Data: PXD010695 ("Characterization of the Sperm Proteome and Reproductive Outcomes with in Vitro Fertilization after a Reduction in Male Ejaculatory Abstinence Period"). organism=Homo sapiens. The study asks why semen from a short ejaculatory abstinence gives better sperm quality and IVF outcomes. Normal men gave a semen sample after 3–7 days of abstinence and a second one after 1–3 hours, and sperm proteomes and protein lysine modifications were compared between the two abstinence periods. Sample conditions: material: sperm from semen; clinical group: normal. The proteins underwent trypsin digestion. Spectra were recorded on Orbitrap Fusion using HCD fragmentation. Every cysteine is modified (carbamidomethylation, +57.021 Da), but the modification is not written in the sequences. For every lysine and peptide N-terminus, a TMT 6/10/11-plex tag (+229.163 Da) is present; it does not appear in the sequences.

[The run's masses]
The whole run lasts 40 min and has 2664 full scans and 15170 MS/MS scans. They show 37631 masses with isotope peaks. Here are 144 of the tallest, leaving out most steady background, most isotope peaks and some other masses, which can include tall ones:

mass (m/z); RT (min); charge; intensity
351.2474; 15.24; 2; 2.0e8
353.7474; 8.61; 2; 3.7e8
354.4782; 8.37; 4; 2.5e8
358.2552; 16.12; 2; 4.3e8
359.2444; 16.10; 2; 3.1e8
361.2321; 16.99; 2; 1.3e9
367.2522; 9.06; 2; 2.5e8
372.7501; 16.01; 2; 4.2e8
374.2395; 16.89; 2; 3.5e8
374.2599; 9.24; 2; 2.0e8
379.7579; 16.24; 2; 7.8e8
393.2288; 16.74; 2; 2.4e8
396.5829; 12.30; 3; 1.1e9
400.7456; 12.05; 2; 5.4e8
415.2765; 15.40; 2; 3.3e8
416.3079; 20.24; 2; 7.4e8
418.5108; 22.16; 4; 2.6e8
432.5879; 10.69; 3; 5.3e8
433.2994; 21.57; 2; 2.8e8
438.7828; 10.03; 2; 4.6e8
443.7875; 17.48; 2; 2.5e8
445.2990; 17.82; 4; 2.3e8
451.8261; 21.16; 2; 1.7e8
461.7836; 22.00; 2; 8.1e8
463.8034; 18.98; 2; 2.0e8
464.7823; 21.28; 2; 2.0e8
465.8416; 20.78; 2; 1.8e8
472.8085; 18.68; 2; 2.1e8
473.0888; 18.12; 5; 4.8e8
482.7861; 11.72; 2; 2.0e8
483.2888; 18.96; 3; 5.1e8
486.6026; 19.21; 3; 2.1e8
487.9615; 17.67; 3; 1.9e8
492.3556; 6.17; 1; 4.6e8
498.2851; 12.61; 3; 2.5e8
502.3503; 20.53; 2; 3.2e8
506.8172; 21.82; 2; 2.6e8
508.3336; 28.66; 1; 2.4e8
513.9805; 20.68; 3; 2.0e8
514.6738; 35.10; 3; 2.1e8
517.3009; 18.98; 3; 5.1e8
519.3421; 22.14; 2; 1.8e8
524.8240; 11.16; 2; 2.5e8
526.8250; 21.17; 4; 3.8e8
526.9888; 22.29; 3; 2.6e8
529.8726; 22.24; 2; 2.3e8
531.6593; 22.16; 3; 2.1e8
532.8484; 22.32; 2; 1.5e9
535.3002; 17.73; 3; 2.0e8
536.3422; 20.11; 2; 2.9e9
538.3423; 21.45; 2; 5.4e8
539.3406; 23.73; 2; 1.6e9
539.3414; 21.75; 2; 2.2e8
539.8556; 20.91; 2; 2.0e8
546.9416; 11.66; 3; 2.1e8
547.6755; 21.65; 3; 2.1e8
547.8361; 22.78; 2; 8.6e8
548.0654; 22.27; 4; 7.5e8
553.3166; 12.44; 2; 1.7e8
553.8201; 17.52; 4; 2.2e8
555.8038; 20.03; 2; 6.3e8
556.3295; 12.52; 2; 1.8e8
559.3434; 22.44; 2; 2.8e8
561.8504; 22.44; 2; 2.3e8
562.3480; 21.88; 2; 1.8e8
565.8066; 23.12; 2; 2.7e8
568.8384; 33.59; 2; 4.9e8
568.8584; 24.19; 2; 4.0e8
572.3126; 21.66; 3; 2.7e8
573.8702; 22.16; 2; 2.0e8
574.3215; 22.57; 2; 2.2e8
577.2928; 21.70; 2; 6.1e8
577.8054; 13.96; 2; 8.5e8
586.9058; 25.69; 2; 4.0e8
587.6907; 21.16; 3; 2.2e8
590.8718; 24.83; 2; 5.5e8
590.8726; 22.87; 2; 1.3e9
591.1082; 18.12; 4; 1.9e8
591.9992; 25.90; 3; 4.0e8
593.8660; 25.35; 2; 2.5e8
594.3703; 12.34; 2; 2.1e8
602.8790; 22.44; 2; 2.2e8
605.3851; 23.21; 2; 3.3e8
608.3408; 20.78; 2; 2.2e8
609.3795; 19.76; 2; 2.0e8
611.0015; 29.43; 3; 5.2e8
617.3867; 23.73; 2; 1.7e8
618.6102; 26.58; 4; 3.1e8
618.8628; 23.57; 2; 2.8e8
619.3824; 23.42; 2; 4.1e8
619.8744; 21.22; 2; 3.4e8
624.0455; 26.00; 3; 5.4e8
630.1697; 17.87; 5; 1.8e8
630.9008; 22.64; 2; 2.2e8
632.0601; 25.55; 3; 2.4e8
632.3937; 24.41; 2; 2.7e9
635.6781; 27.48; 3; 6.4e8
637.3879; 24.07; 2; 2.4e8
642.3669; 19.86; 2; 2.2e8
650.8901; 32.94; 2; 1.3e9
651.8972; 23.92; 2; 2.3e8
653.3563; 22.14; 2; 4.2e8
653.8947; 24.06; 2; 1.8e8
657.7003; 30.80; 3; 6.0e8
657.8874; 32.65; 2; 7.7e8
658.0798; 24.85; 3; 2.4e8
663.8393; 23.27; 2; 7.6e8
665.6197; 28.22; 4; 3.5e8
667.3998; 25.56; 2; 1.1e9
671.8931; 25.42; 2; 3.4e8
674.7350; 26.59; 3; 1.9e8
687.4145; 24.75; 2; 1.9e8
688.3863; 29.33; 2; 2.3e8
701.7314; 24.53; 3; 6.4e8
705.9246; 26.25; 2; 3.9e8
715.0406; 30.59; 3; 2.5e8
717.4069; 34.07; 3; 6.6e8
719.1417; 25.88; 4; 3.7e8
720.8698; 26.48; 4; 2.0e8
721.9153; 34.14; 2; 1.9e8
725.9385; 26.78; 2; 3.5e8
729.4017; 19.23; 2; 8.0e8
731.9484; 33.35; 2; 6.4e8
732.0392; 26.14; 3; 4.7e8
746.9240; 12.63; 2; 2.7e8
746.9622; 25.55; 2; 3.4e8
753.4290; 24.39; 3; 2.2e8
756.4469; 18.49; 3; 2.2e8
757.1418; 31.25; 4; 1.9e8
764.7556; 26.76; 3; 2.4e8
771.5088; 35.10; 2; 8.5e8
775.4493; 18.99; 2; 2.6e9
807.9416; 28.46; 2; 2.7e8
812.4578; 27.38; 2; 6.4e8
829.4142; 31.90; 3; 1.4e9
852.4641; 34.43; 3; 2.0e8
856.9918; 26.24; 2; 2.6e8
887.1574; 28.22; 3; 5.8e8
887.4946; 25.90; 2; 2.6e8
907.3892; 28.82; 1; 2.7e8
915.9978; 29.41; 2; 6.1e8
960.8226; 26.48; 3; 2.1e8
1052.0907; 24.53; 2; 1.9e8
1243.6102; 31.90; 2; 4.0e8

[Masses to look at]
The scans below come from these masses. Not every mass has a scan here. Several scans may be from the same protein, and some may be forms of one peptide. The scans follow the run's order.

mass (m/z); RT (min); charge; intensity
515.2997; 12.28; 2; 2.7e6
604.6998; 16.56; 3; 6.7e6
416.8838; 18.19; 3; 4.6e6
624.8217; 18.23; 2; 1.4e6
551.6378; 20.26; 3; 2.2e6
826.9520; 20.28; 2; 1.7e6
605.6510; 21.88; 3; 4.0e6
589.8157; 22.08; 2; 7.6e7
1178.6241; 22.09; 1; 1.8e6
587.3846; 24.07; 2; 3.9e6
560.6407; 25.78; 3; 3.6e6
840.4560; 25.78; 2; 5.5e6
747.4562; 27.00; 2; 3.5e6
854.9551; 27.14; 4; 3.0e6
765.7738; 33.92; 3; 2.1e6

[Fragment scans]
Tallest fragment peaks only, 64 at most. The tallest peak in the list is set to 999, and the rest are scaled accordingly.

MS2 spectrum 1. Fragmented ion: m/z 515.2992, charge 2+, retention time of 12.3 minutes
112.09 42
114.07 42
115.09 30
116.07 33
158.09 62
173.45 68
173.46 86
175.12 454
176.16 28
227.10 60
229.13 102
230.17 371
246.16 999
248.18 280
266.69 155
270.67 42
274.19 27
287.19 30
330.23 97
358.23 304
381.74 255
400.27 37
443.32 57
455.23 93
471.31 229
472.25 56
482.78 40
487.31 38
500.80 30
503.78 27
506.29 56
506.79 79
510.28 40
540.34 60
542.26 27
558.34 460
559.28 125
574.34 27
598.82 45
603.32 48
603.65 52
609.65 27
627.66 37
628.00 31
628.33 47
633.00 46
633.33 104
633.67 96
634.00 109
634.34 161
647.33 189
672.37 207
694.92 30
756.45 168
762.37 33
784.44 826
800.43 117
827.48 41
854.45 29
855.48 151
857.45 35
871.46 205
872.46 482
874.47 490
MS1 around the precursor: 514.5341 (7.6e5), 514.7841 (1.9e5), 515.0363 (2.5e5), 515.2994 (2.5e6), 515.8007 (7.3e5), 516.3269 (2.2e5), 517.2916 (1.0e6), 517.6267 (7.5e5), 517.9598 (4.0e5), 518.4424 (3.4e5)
Identified fragments: 246.16 [y2], 784.44 [b5], 558.34 [b3], 175.12 [y1], 230.17 [tag ion], 358.23 [b1], 471.31 [b2], 672.37 [y6], 756.45 [a5], 855.48 [b6], 559.28 [y5], 229.13 [y2-NH3], 330.23 [a1], 455.23 [y4-NH3], 506.79 [precursor-NH3^2], 158.09 [y1-NH3], 227.10 [internal PE], 540.34 [b3-H2O], 443.32 [a2], 472.25 [y4], 506.29 [precursor-H2O^2], 112.09 [R-NH3 immonium], 827.48 [a6], 542.26 [y5-NH3]
Suggested sequence: QISPEAR (prob. 0.95)
Source protein: ADP/ATP translocase 4 (SLC25A31, Q9H0C2) (or a close relative)

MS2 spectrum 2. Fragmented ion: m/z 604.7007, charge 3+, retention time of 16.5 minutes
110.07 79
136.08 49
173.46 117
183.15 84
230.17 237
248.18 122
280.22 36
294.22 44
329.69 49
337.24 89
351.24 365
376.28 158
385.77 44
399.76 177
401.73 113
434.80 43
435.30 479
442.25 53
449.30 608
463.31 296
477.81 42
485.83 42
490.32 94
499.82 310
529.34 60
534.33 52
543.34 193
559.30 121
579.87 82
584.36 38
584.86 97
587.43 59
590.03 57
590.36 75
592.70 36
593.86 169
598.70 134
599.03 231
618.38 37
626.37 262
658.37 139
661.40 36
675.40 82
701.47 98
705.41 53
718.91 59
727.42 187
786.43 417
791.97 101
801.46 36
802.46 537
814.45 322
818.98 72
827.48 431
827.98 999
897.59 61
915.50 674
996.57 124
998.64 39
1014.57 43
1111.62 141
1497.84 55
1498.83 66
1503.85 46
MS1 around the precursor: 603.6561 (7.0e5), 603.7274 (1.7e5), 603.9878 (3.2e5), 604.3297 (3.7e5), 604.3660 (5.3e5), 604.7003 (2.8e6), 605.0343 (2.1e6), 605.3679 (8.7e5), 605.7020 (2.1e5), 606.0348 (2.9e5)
Identified fragments: 915.50 [y6], 449.30 [b4^2], 351.24 [b2^2], 814.45 [y5], 499.82 [b5^2], 463.31 [y2], 626.37 [y3], 230.17 [tag ion], 599.03 [precursor-NH3^3], 543.34 [b6^2], 727.42 [y4], 399.76 [b3^2], 593.86 [b7^2], 376.28 [y1], 1111.62 [y8], 598.70 [precursor-H2O^3], 701.47 [b2], 584.86 [b7-H2O^2], 675.40 [b8^2], 897.59 [b4], 587.43 [b1], 718.91 [b9^2], 534.33 [b6-H2O^2], 136.08 [Y immonium], 294.22 [b1^2], 1014.57 [y7], 998.64 [b5]
Suggested sequence: KNPVTSTYSK (prob. 0.99)
Source protein: 5'-AMP-activated protein kinase catalytic subunit alpha-1 (PRKAA1, Q13131)

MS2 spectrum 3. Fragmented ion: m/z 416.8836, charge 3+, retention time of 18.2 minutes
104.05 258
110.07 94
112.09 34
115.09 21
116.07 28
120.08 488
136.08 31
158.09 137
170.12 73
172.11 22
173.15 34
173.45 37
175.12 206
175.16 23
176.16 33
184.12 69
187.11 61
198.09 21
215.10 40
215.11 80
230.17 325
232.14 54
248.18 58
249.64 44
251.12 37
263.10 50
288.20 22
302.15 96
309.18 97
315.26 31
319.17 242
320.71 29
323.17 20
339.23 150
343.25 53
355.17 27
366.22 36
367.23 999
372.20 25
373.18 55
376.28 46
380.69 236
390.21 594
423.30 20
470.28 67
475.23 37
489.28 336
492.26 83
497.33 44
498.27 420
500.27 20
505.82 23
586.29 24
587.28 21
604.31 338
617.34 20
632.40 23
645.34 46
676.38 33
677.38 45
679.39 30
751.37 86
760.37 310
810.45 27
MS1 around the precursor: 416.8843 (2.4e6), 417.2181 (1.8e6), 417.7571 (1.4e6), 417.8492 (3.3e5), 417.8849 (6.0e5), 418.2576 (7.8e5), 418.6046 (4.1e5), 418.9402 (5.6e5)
Identified fragments: 367.23 [b1], 390.21 [y4], 120.08 [F immonium], 498.27 [b2], 604.31 [y6], 489.28 [y5], 230.17 [tag ion], 760.37 [b4], 104.05 [M immonium], 319.17 [y3], 380.69 [b4^2], 175.12 [y1], 339.23 [a1], 158.09 [y1-NH3], 302.15 [y3-NH3], 110.07 [H immonium], 751.37 [y7], 215.11 [y2-NH3], 184.12 [b1^2], 470.28 [a2], 187.11 [internal DV-CO], 373.18 [y4-NH3], 232.14 [y2], 263.10 [internal FD], 645.34 [b3], 249.64 [b2^2], 215.10 [internal DV], 112.09 [R-NH3 immonium], 372.20 [y4-H2O], 586.29 [y6-H2O], 587.28 [y6-NH3], 323.17 [b3^2], 617.34 [a3]
Suggested sequence: HMFDVASGR (prob. 0.99)
Source protein: Spermatogenesis-associated protein 20 (SPATA20, Q8TB22)

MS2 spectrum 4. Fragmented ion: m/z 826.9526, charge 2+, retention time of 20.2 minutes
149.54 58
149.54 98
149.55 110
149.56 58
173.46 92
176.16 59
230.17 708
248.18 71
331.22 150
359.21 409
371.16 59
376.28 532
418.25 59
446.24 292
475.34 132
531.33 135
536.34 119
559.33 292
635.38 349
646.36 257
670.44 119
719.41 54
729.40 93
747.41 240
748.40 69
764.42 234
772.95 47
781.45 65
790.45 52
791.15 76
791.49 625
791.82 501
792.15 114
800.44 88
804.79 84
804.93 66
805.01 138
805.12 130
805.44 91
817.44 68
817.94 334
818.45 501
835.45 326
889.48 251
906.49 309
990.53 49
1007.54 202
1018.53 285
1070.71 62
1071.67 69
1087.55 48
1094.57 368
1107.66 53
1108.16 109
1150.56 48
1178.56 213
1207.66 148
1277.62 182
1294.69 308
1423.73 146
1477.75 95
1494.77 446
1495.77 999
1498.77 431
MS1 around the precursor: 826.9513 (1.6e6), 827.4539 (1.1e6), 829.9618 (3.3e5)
Identified fragments: 230.17 [tag ion], 376.28 [y1], 818.45 [b6], 359.21 [b1], 1094.57 [y8], 635.38 [y3], 817.94 [precursor-H2O^2], 835.45 [y5], 906.49 [y6], 1294.69 [y10], 446.24 [b2], 559.33 [b3], 1018.53 [b8], 646.36 [b4], 889.48 [b7], 747.41 [b5], 764.42 [y4], 1178.56 [b9], 1007.54 [y7], 1277.62 [b10], 331.22 [a1], 1207.66 [y9], 531.33 [a3], 475.34 [y2], 729.40 [b5-H2O], 800.44 [b6-H2O], 817.44 [y5-H2O], 418.25 [a2], 719.41 [a5], 790.45 [a6], 990.53 [a8], 1150.56 [a9]
Suggested sequence: ESLSTAAECVK (prob. 0.99)
Source protein: Exocyst complex component 8 (EXOC8, Q8IYI6)

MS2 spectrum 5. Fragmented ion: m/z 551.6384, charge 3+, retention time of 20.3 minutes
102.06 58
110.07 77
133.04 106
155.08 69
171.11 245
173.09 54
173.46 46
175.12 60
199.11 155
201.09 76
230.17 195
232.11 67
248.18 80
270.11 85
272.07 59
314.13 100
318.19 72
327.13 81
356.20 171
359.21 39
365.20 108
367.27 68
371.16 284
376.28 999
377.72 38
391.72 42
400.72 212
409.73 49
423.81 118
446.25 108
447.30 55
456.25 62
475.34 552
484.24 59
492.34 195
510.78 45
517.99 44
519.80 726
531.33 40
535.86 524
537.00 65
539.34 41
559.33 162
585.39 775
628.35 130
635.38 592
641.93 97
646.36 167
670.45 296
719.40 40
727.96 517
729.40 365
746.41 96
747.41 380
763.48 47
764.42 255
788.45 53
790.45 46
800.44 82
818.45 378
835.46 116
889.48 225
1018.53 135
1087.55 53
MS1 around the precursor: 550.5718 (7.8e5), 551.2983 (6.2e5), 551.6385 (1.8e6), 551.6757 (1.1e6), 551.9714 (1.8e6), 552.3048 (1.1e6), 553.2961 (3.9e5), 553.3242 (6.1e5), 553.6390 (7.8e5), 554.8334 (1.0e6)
Same neutral mass as scan 4, at another charge and at about the same time. Shared peaks include that scan's b6, b7, b8, y1, y2, y3, y4 and y5.
Identified fragments: 376.28 [y1], 635.38 [y3], 475.34 [y2], 747.41 [b5], 818.45 [b6], 729.40 [b5-H2O], 764.42 [y4], 889.48 [b7], 230.17 [tag ion], 646.36 [b4], 559.33 [b3], 1018.53 [b8], 628.35 [b4-H2O], 835.46 [y5], 446.25 [b2], 133.04 [C(cam) immonium], 746.41 [y4-H2O], 800.44 [b6-H2O], 201.09 [internal AE], 318.19 [y3^2], 155.08 [internal TA-H2O], 102.06 [E immonium], 173.09 [internal TA], 790.45 [a6], 531.33 [a3], 359.21 [b1]
Suggested sequence: ESLSTAAECVK (prob. 0.99)
Source protein: Exocyst complex component 8 (EXOC8, Q8IYI6)

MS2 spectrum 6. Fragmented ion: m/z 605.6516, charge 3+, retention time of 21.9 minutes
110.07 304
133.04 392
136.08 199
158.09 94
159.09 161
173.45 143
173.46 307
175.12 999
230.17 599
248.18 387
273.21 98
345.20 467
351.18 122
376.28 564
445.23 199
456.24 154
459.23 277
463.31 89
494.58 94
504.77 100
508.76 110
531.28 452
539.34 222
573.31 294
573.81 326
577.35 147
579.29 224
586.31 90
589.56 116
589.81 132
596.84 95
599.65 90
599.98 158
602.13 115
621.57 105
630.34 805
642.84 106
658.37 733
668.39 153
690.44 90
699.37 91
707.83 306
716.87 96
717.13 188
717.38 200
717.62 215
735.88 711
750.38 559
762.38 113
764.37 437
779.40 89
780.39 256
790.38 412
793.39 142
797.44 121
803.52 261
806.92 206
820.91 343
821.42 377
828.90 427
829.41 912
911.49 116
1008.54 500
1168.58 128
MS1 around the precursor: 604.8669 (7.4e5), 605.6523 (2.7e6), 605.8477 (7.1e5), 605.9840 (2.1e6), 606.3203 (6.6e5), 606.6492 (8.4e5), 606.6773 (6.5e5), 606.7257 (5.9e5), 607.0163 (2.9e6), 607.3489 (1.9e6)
Identified fragments: 175.12 [y1], 630.34 [b3], 658.37 [y5], 735.88 [y11^2], 230.17 [tag ion], 1008.54 [y8-NH3], 345.20 [b1], 531.28 [b2], 764.37 [b10^2], 790.38 [b4], 133.04 [C(cam) immonium], 821.42 [b11^2 isotope], 820.91 [b11^2], 707.83 [b9^2], 579.29 [b7^2], 159.09 [W immonium], 599.98 [precursor-NH3^3], 1168.58 [y9-NH3], 797.44 [y6-NH3], 911.49 [y7-NH3], 762.38 [a4], 642.84 [y10^2], 504.77 [y8-NH3^2], 158.09 [y1-NH3], 599.65 [precursor-H2O^3]
Suggested sequence: DWVCPNRPCIIR (prob. 0.99)
Source protein: Isoform 2 of Cytosolic phospholipase A2 beta (PLA2G4B, P0C869-7) (or a close relative)

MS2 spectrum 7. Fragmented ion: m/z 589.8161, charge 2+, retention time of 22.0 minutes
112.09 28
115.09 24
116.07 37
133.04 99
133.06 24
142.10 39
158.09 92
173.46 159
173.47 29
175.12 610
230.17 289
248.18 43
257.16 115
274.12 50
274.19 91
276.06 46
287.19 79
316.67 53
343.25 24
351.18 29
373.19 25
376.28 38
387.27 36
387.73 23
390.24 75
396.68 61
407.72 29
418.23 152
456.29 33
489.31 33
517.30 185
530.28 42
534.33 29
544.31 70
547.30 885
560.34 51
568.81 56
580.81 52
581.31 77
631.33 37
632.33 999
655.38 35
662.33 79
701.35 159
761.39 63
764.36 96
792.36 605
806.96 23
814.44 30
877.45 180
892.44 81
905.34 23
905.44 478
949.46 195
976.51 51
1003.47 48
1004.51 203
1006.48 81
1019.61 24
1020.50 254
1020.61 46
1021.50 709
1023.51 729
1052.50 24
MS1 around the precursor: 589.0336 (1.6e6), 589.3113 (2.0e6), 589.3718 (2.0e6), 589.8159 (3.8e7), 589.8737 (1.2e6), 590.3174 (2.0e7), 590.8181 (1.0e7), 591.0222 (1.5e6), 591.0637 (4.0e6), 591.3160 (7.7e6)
Identified fragments: 632.33 [b4], 547.30 [y4], 175.12 [y1], 792.36 [b5], 905.44 [b6], 230.17 [tag ion], 1004.51 [b7], 517.30 [b3], 877.45 [a6], 418.23 [b2], 257.16 [y2-NH3], 133.04 [C(cam) immonium], 764.36 [a5], 158.09 [y1-NH3], 274.19 [y2], 892.44 [y7], 662.33 [y5], 287.19 [b1], 390.24 [a2], 761.39 [y6], 580.81 [precursor-H2O^2], 976.51 [a7], 274.12 [internal CL], 276.06 [internal DC], 530.28 [y4-NH3], 387.27 [y3], 489.31 [a3], 112.09 [R-NH3 immonium], 373.19 [internal CLV]
Suggested sequence: GMVDCLVR (prob. 0.99)
Source protein: ADP/ATP translocase 4 (SLC25A31, Q9H0C2)

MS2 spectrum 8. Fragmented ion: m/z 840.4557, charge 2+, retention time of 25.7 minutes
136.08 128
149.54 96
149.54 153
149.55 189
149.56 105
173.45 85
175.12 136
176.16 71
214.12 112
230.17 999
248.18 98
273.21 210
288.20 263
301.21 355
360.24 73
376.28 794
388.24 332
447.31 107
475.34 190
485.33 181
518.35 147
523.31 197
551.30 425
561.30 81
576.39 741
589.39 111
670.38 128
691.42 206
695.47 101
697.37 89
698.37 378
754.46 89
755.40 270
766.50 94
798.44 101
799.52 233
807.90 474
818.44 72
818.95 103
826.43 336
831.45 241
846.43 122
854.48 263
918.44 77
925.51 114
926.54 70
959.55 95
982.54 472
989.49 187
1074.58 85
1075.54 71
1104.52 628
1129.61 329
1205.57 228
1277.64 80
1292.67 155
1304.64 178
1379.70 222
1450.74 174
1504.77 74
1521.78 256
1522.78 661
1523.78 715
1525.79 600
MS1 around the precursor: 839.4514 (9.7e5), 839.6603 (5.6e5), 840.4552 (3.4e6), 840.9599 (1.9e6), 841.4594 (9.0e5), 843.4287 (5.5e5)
Identified fragments: 230.17 [tag ion], 376.28 [y1], 576.39 [y3], 1104.52 [b8], 982.54 [y7], 551.30 [b3], 698.37 [b4], 301.21 [b1], 826.43 [b6], 388.24 [b2], 1129.61 [y8], 755.40 [b5], 854.48 [y5], 831.45 [precursor-H2O^2], 1205.57 [b9], 1379.70 [y10], 273.21 [a1], 691.42 [y4], 523.31 [a3], 475.34 [y2], 989.49 [b7], 1304.64 [b10], 1292.67 [y9], 136.08 [Y immonium], 670.38 [a4], 925.51 [y6], 798.44 [a6], 360.24 [a2]
Suggested sequence: ASYFGAYDTVK (prob. 0.99)
Source protein: ADP/ATP translocase 4 (SLC25A31, Q9H0C2)

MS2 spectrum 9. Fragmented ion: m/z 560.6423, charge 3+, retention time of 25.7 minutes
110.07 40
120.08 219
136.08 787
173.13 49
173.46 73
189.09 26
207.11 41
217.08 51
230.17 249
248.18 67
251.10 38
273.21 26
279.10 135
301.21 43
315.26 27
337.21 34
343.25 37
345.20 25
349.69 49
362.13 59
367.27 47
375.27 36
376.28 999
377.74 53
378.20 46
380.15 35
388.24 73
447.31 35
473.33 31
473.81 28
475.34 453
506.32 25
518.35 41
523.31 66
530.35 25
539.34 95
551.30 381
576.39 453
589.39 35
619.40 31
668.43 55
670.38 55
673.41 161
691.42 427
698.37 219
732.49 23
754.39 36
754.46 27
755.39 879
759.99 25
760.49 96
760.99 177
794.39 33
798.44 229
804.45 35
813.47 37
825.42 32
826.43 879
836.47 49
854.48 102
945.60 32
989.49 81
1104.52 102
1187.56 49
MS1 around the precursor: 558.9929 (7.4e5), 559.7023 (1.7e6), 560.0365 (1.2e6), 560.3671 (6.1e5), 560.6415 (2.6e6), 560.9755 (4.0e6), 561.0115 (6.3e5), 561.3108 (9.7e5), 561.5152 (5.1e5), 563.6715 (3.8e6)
Same neutral mass as scan 8, at another charge and at about the same time. Shared peaks include scan 8's b6, b7, b8, y1, y2, y3, y4 and y5.
Identified fragments: 376.28 [y1], 755.39 [b5], 826.43 [b6], 136.08 [Y immonium], 576.39 [y3], 475.34 [y2], 691.42 [y4], 551.30 [b3], 230.17 [tag ion], 798.44 [a6], 120.08 [F immonium], 698.37 [b4], 673.41 [y4-H2O], 279.10 [internal YD], 854.48 [y5], 1104.52 [b8], 989.49 [b7], 388.24 [b2], 523.31 [a3], 362.13 [internal YDT-H2O], 670.38 [a4], 217.08 [internal DT], 1187.56 [b9-H2O], 836.47 [y5-H2O], 301.21 [b1], 251.10 [internal SY], 380.15 [internal YDT], 337.21 [y4-H2O^2], 189.09 [internal DT-CO], 273.21 [a1]
Suggested sequence: ASYFGAYDTVK (prob. 0.99)
Source protein: ADP/ATP translocase 4 (SLC25A31, Q9H0C2)

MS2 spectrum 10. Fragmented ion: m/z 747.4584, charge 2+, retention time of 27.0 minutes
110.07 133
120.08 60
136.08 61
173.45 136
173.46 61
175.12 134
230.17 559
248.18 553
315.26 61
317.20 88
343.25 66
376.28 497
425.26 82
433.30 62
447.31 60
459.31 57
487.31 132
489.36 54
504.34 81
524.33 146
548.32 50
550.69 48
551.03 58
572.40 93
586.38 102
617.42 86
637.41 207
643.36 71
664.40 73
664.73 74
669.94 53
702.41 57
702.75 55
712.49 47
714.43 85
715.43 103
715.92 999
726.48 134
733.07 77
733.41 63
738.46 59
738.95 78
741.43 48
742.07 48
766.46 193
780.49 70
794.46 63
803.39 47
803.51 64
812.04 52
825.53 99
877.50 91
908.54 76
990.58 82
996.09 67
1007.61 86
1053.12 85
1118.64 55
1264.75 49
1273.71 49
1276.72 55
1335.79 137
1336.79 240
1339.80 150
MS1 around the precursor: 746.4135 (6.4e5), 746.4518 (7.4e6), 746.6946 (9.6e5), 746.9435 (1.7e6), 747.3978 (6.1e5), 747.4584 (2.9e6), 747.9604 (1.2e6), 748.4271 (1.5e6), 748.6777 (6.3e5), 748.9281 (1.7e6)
Identified fragments: 230.17 [tag ion], 376.28 [y1], 487.31 [b3], 586.38 [b4], 877.50 [b6], 317.20 [b1], 1007.61 [y6], 617.42 [y3], 714.43 [b5], 990.58 [b7], 504.34 [y2], 738.95 [precursor-NH3^2], 908.54 [y5], 780.49 [y4], 136.08 [Y immonium], 738.46 [precursor-H2O^2], 459.31 [a3], 1118.64 [b8]
Suggested sequence: SGIVQYLQK (prob. 0.99)
Source protein: Endoplasmic reticulum aminopeptidase 1 (ERAP1, Q9NZ08)

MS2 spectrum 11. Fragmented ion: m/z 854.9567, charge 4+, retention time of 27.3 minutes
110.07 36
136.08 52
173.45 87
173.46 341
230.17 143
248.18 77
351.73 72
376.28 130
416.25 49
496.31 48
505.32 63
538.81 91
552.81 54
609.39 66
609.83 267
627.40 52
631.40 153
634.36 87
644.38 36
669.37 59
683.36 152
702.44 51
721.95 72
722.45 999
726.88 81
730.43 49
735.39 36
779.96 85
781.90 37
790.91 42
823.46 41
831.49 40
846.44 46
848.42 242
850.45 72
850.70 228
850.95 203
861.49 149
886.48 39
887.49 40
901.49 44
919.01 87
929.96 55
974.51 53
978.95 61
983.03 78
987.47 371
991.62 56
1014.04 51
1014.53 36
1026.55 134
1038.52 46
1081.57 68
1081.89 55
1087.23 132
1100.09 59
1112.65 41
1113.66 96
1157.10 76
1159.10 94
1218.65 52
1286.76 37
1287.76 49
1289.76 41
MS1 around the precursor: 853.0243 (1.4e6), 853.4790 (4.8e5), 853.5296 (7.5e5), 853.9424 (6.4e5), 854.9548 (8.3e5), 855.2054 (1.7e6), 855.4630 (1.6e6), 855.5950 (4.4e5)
Identified fragments: 722.45 [y8^2], 987.47 [b12^2], 609.83 [b6^2], 848.42 [b10^2], 850.70 [precursor-NH3^4], 850.95 [precursor-NH3^4 isotope], 683.36 [b7^2], 861.49 [y10^2], 230.17 [tag ion], 1026.55 [y13^2], 376.28 [y1], 634.36 [y3], 919.01 [y11^2], 779.96 [y9^2], 726.88 [b8^2], 983.03 [y12^2], 1157.10 [y15^2], 850.45 [precursor-H2O^4], 351.73 [b2^2], 609.39 [y6^2], 505.32 [y2], 978.95 [b12-NH3^2], 1100.09 [y14^2], 991.62 [y4], 929.96 [b11^2], 552.81 [b5^2], 1218.65 [b6], 136.08 [Y immonium], 416.25 [b3^2], 496.31 [y4^2], 790.91 [b9^2], 781.90 [b9-H2O^2], 1014.53 [b19^3]
Suggested sequence: KDESWNFSQDYDPELIKEEK (prob. 0.99)
Source protein: Dynein regulatory complex protein 11 (IQCA1, Q86XH1)

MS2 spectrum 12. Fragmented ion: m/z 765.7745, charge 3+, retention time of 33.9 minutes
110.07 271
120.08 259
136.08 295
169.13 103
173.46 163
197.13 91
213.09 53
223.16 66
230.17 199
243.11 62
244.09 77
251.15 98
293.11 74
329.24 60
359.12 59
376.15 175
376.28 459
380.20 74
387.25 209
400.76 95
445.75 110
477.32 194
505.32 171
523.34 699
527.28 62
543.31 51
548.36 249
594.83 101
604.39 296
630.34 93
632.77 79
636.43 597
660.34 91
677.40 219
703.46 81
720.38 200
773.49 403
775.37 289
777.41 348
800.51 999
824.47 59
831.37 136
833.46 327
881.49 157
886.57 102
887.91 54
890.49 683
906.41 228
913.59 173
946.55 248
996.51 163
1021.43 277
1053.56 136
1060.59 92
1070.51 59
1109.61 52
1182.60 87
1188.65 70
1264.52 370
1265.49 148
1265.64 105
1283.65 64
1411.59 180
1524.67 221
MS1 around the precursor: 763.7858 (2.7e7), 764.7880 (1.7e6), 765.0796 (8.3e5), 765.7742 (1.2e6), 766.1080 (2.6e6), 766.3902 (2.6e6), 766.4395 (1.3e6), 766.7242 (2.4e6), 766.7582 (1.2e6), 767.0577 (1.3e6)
Identified fragments: 800.51 [y5], 890.49 [b6], 376.28 [y1], 777.41 [b5], 604.39 [y3], 136.08 [Y immonium], 120.08 [F immonium], 230.17 [tag ion], 913.59 [y6], 505.32 [y2], 1053.56 [b7], 1265.64 [b9-H2O], 400.76 [y5^2], 630.34 [b4], 1182.60 [b8], 703.46 [y4], 1283.65 [b9], 543.31 [b3]
Suggested sequence: QNASFLYETVLPVVEK (prob. 0.99)
Source protein: Exocyst complex component 8 (EXOC8, Q8IYI6)
Probably co-isolated: VSEDDMDQDFLHLFK [z=3] - 523.34 [y2], 636.43 [y3], 660.34 [b4], 773.49 [y4], 775.37 [b5], 886.57 [y5], 906.41 [b6], 1021.43 [b7], 1264.52 [b9], 1411.59 [b10], 1524.67 [b11]

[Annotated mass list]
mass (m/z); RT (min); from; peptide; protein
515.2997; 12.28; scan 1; QISPEAR; SLC25A31 (or a close relative)
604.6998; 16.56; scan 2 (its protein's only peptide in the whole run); KNPVTSTYSK; PRKAA1 (rests on one peptide)
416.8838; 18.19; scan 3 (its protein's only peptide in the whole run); HMFDVASGR; SPATA20 (rests on one peptide)
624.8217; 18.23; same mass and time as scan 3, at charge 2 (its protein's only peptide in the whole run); HMFDVASGR; SPATA20 (rests on one peptide)
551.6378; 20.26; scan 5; ESLSTAAECVK; EXOC8
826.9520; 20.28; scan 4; ESLSTAAECVK; EXOC8
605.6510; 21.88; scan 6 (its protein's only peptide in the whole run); DWVCPNRPCIIR; PLA2G4B (or a close relative) (rests on one peptide)
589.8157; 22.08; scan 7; GMVDCLVR; SLC25A31
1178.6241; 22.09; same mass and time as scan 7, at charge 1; GMVDCLVR; SLC25A31
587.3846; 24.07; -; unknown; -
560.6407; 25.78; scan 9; ASYFGAYDTVK; SLC25A31
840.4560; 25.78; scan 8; ASYFGAYDTVK; SLC25A31
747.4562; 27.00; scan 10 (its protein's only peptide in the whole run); SGIVQYLQK; ERAP1 (rests on one peptide)
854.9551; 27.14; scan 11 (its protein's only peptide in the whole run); KDESWNFSQDYDPELIKEEK; IQCA1 (rests on one peptide)
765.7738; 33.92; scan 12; QNASFLYETVLPVVEK; EXOC8

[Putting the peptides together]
- Scans 1, 7, 8 and 9: 3 peptides of ADP/ATP translocase 4 (SLC25A31, Q9H0C2). These scans cover residues 56-62, 65-72 and 201-211 of its 315 residues. 1 of the peptides could also come from a close relative.
- Scans 4, 5 and 12: 2 peptides of Exocyst complex component 8 (EXOC8, Q8IYI6). These scans cover residues 513-523 and 676-691 of its 725 residues.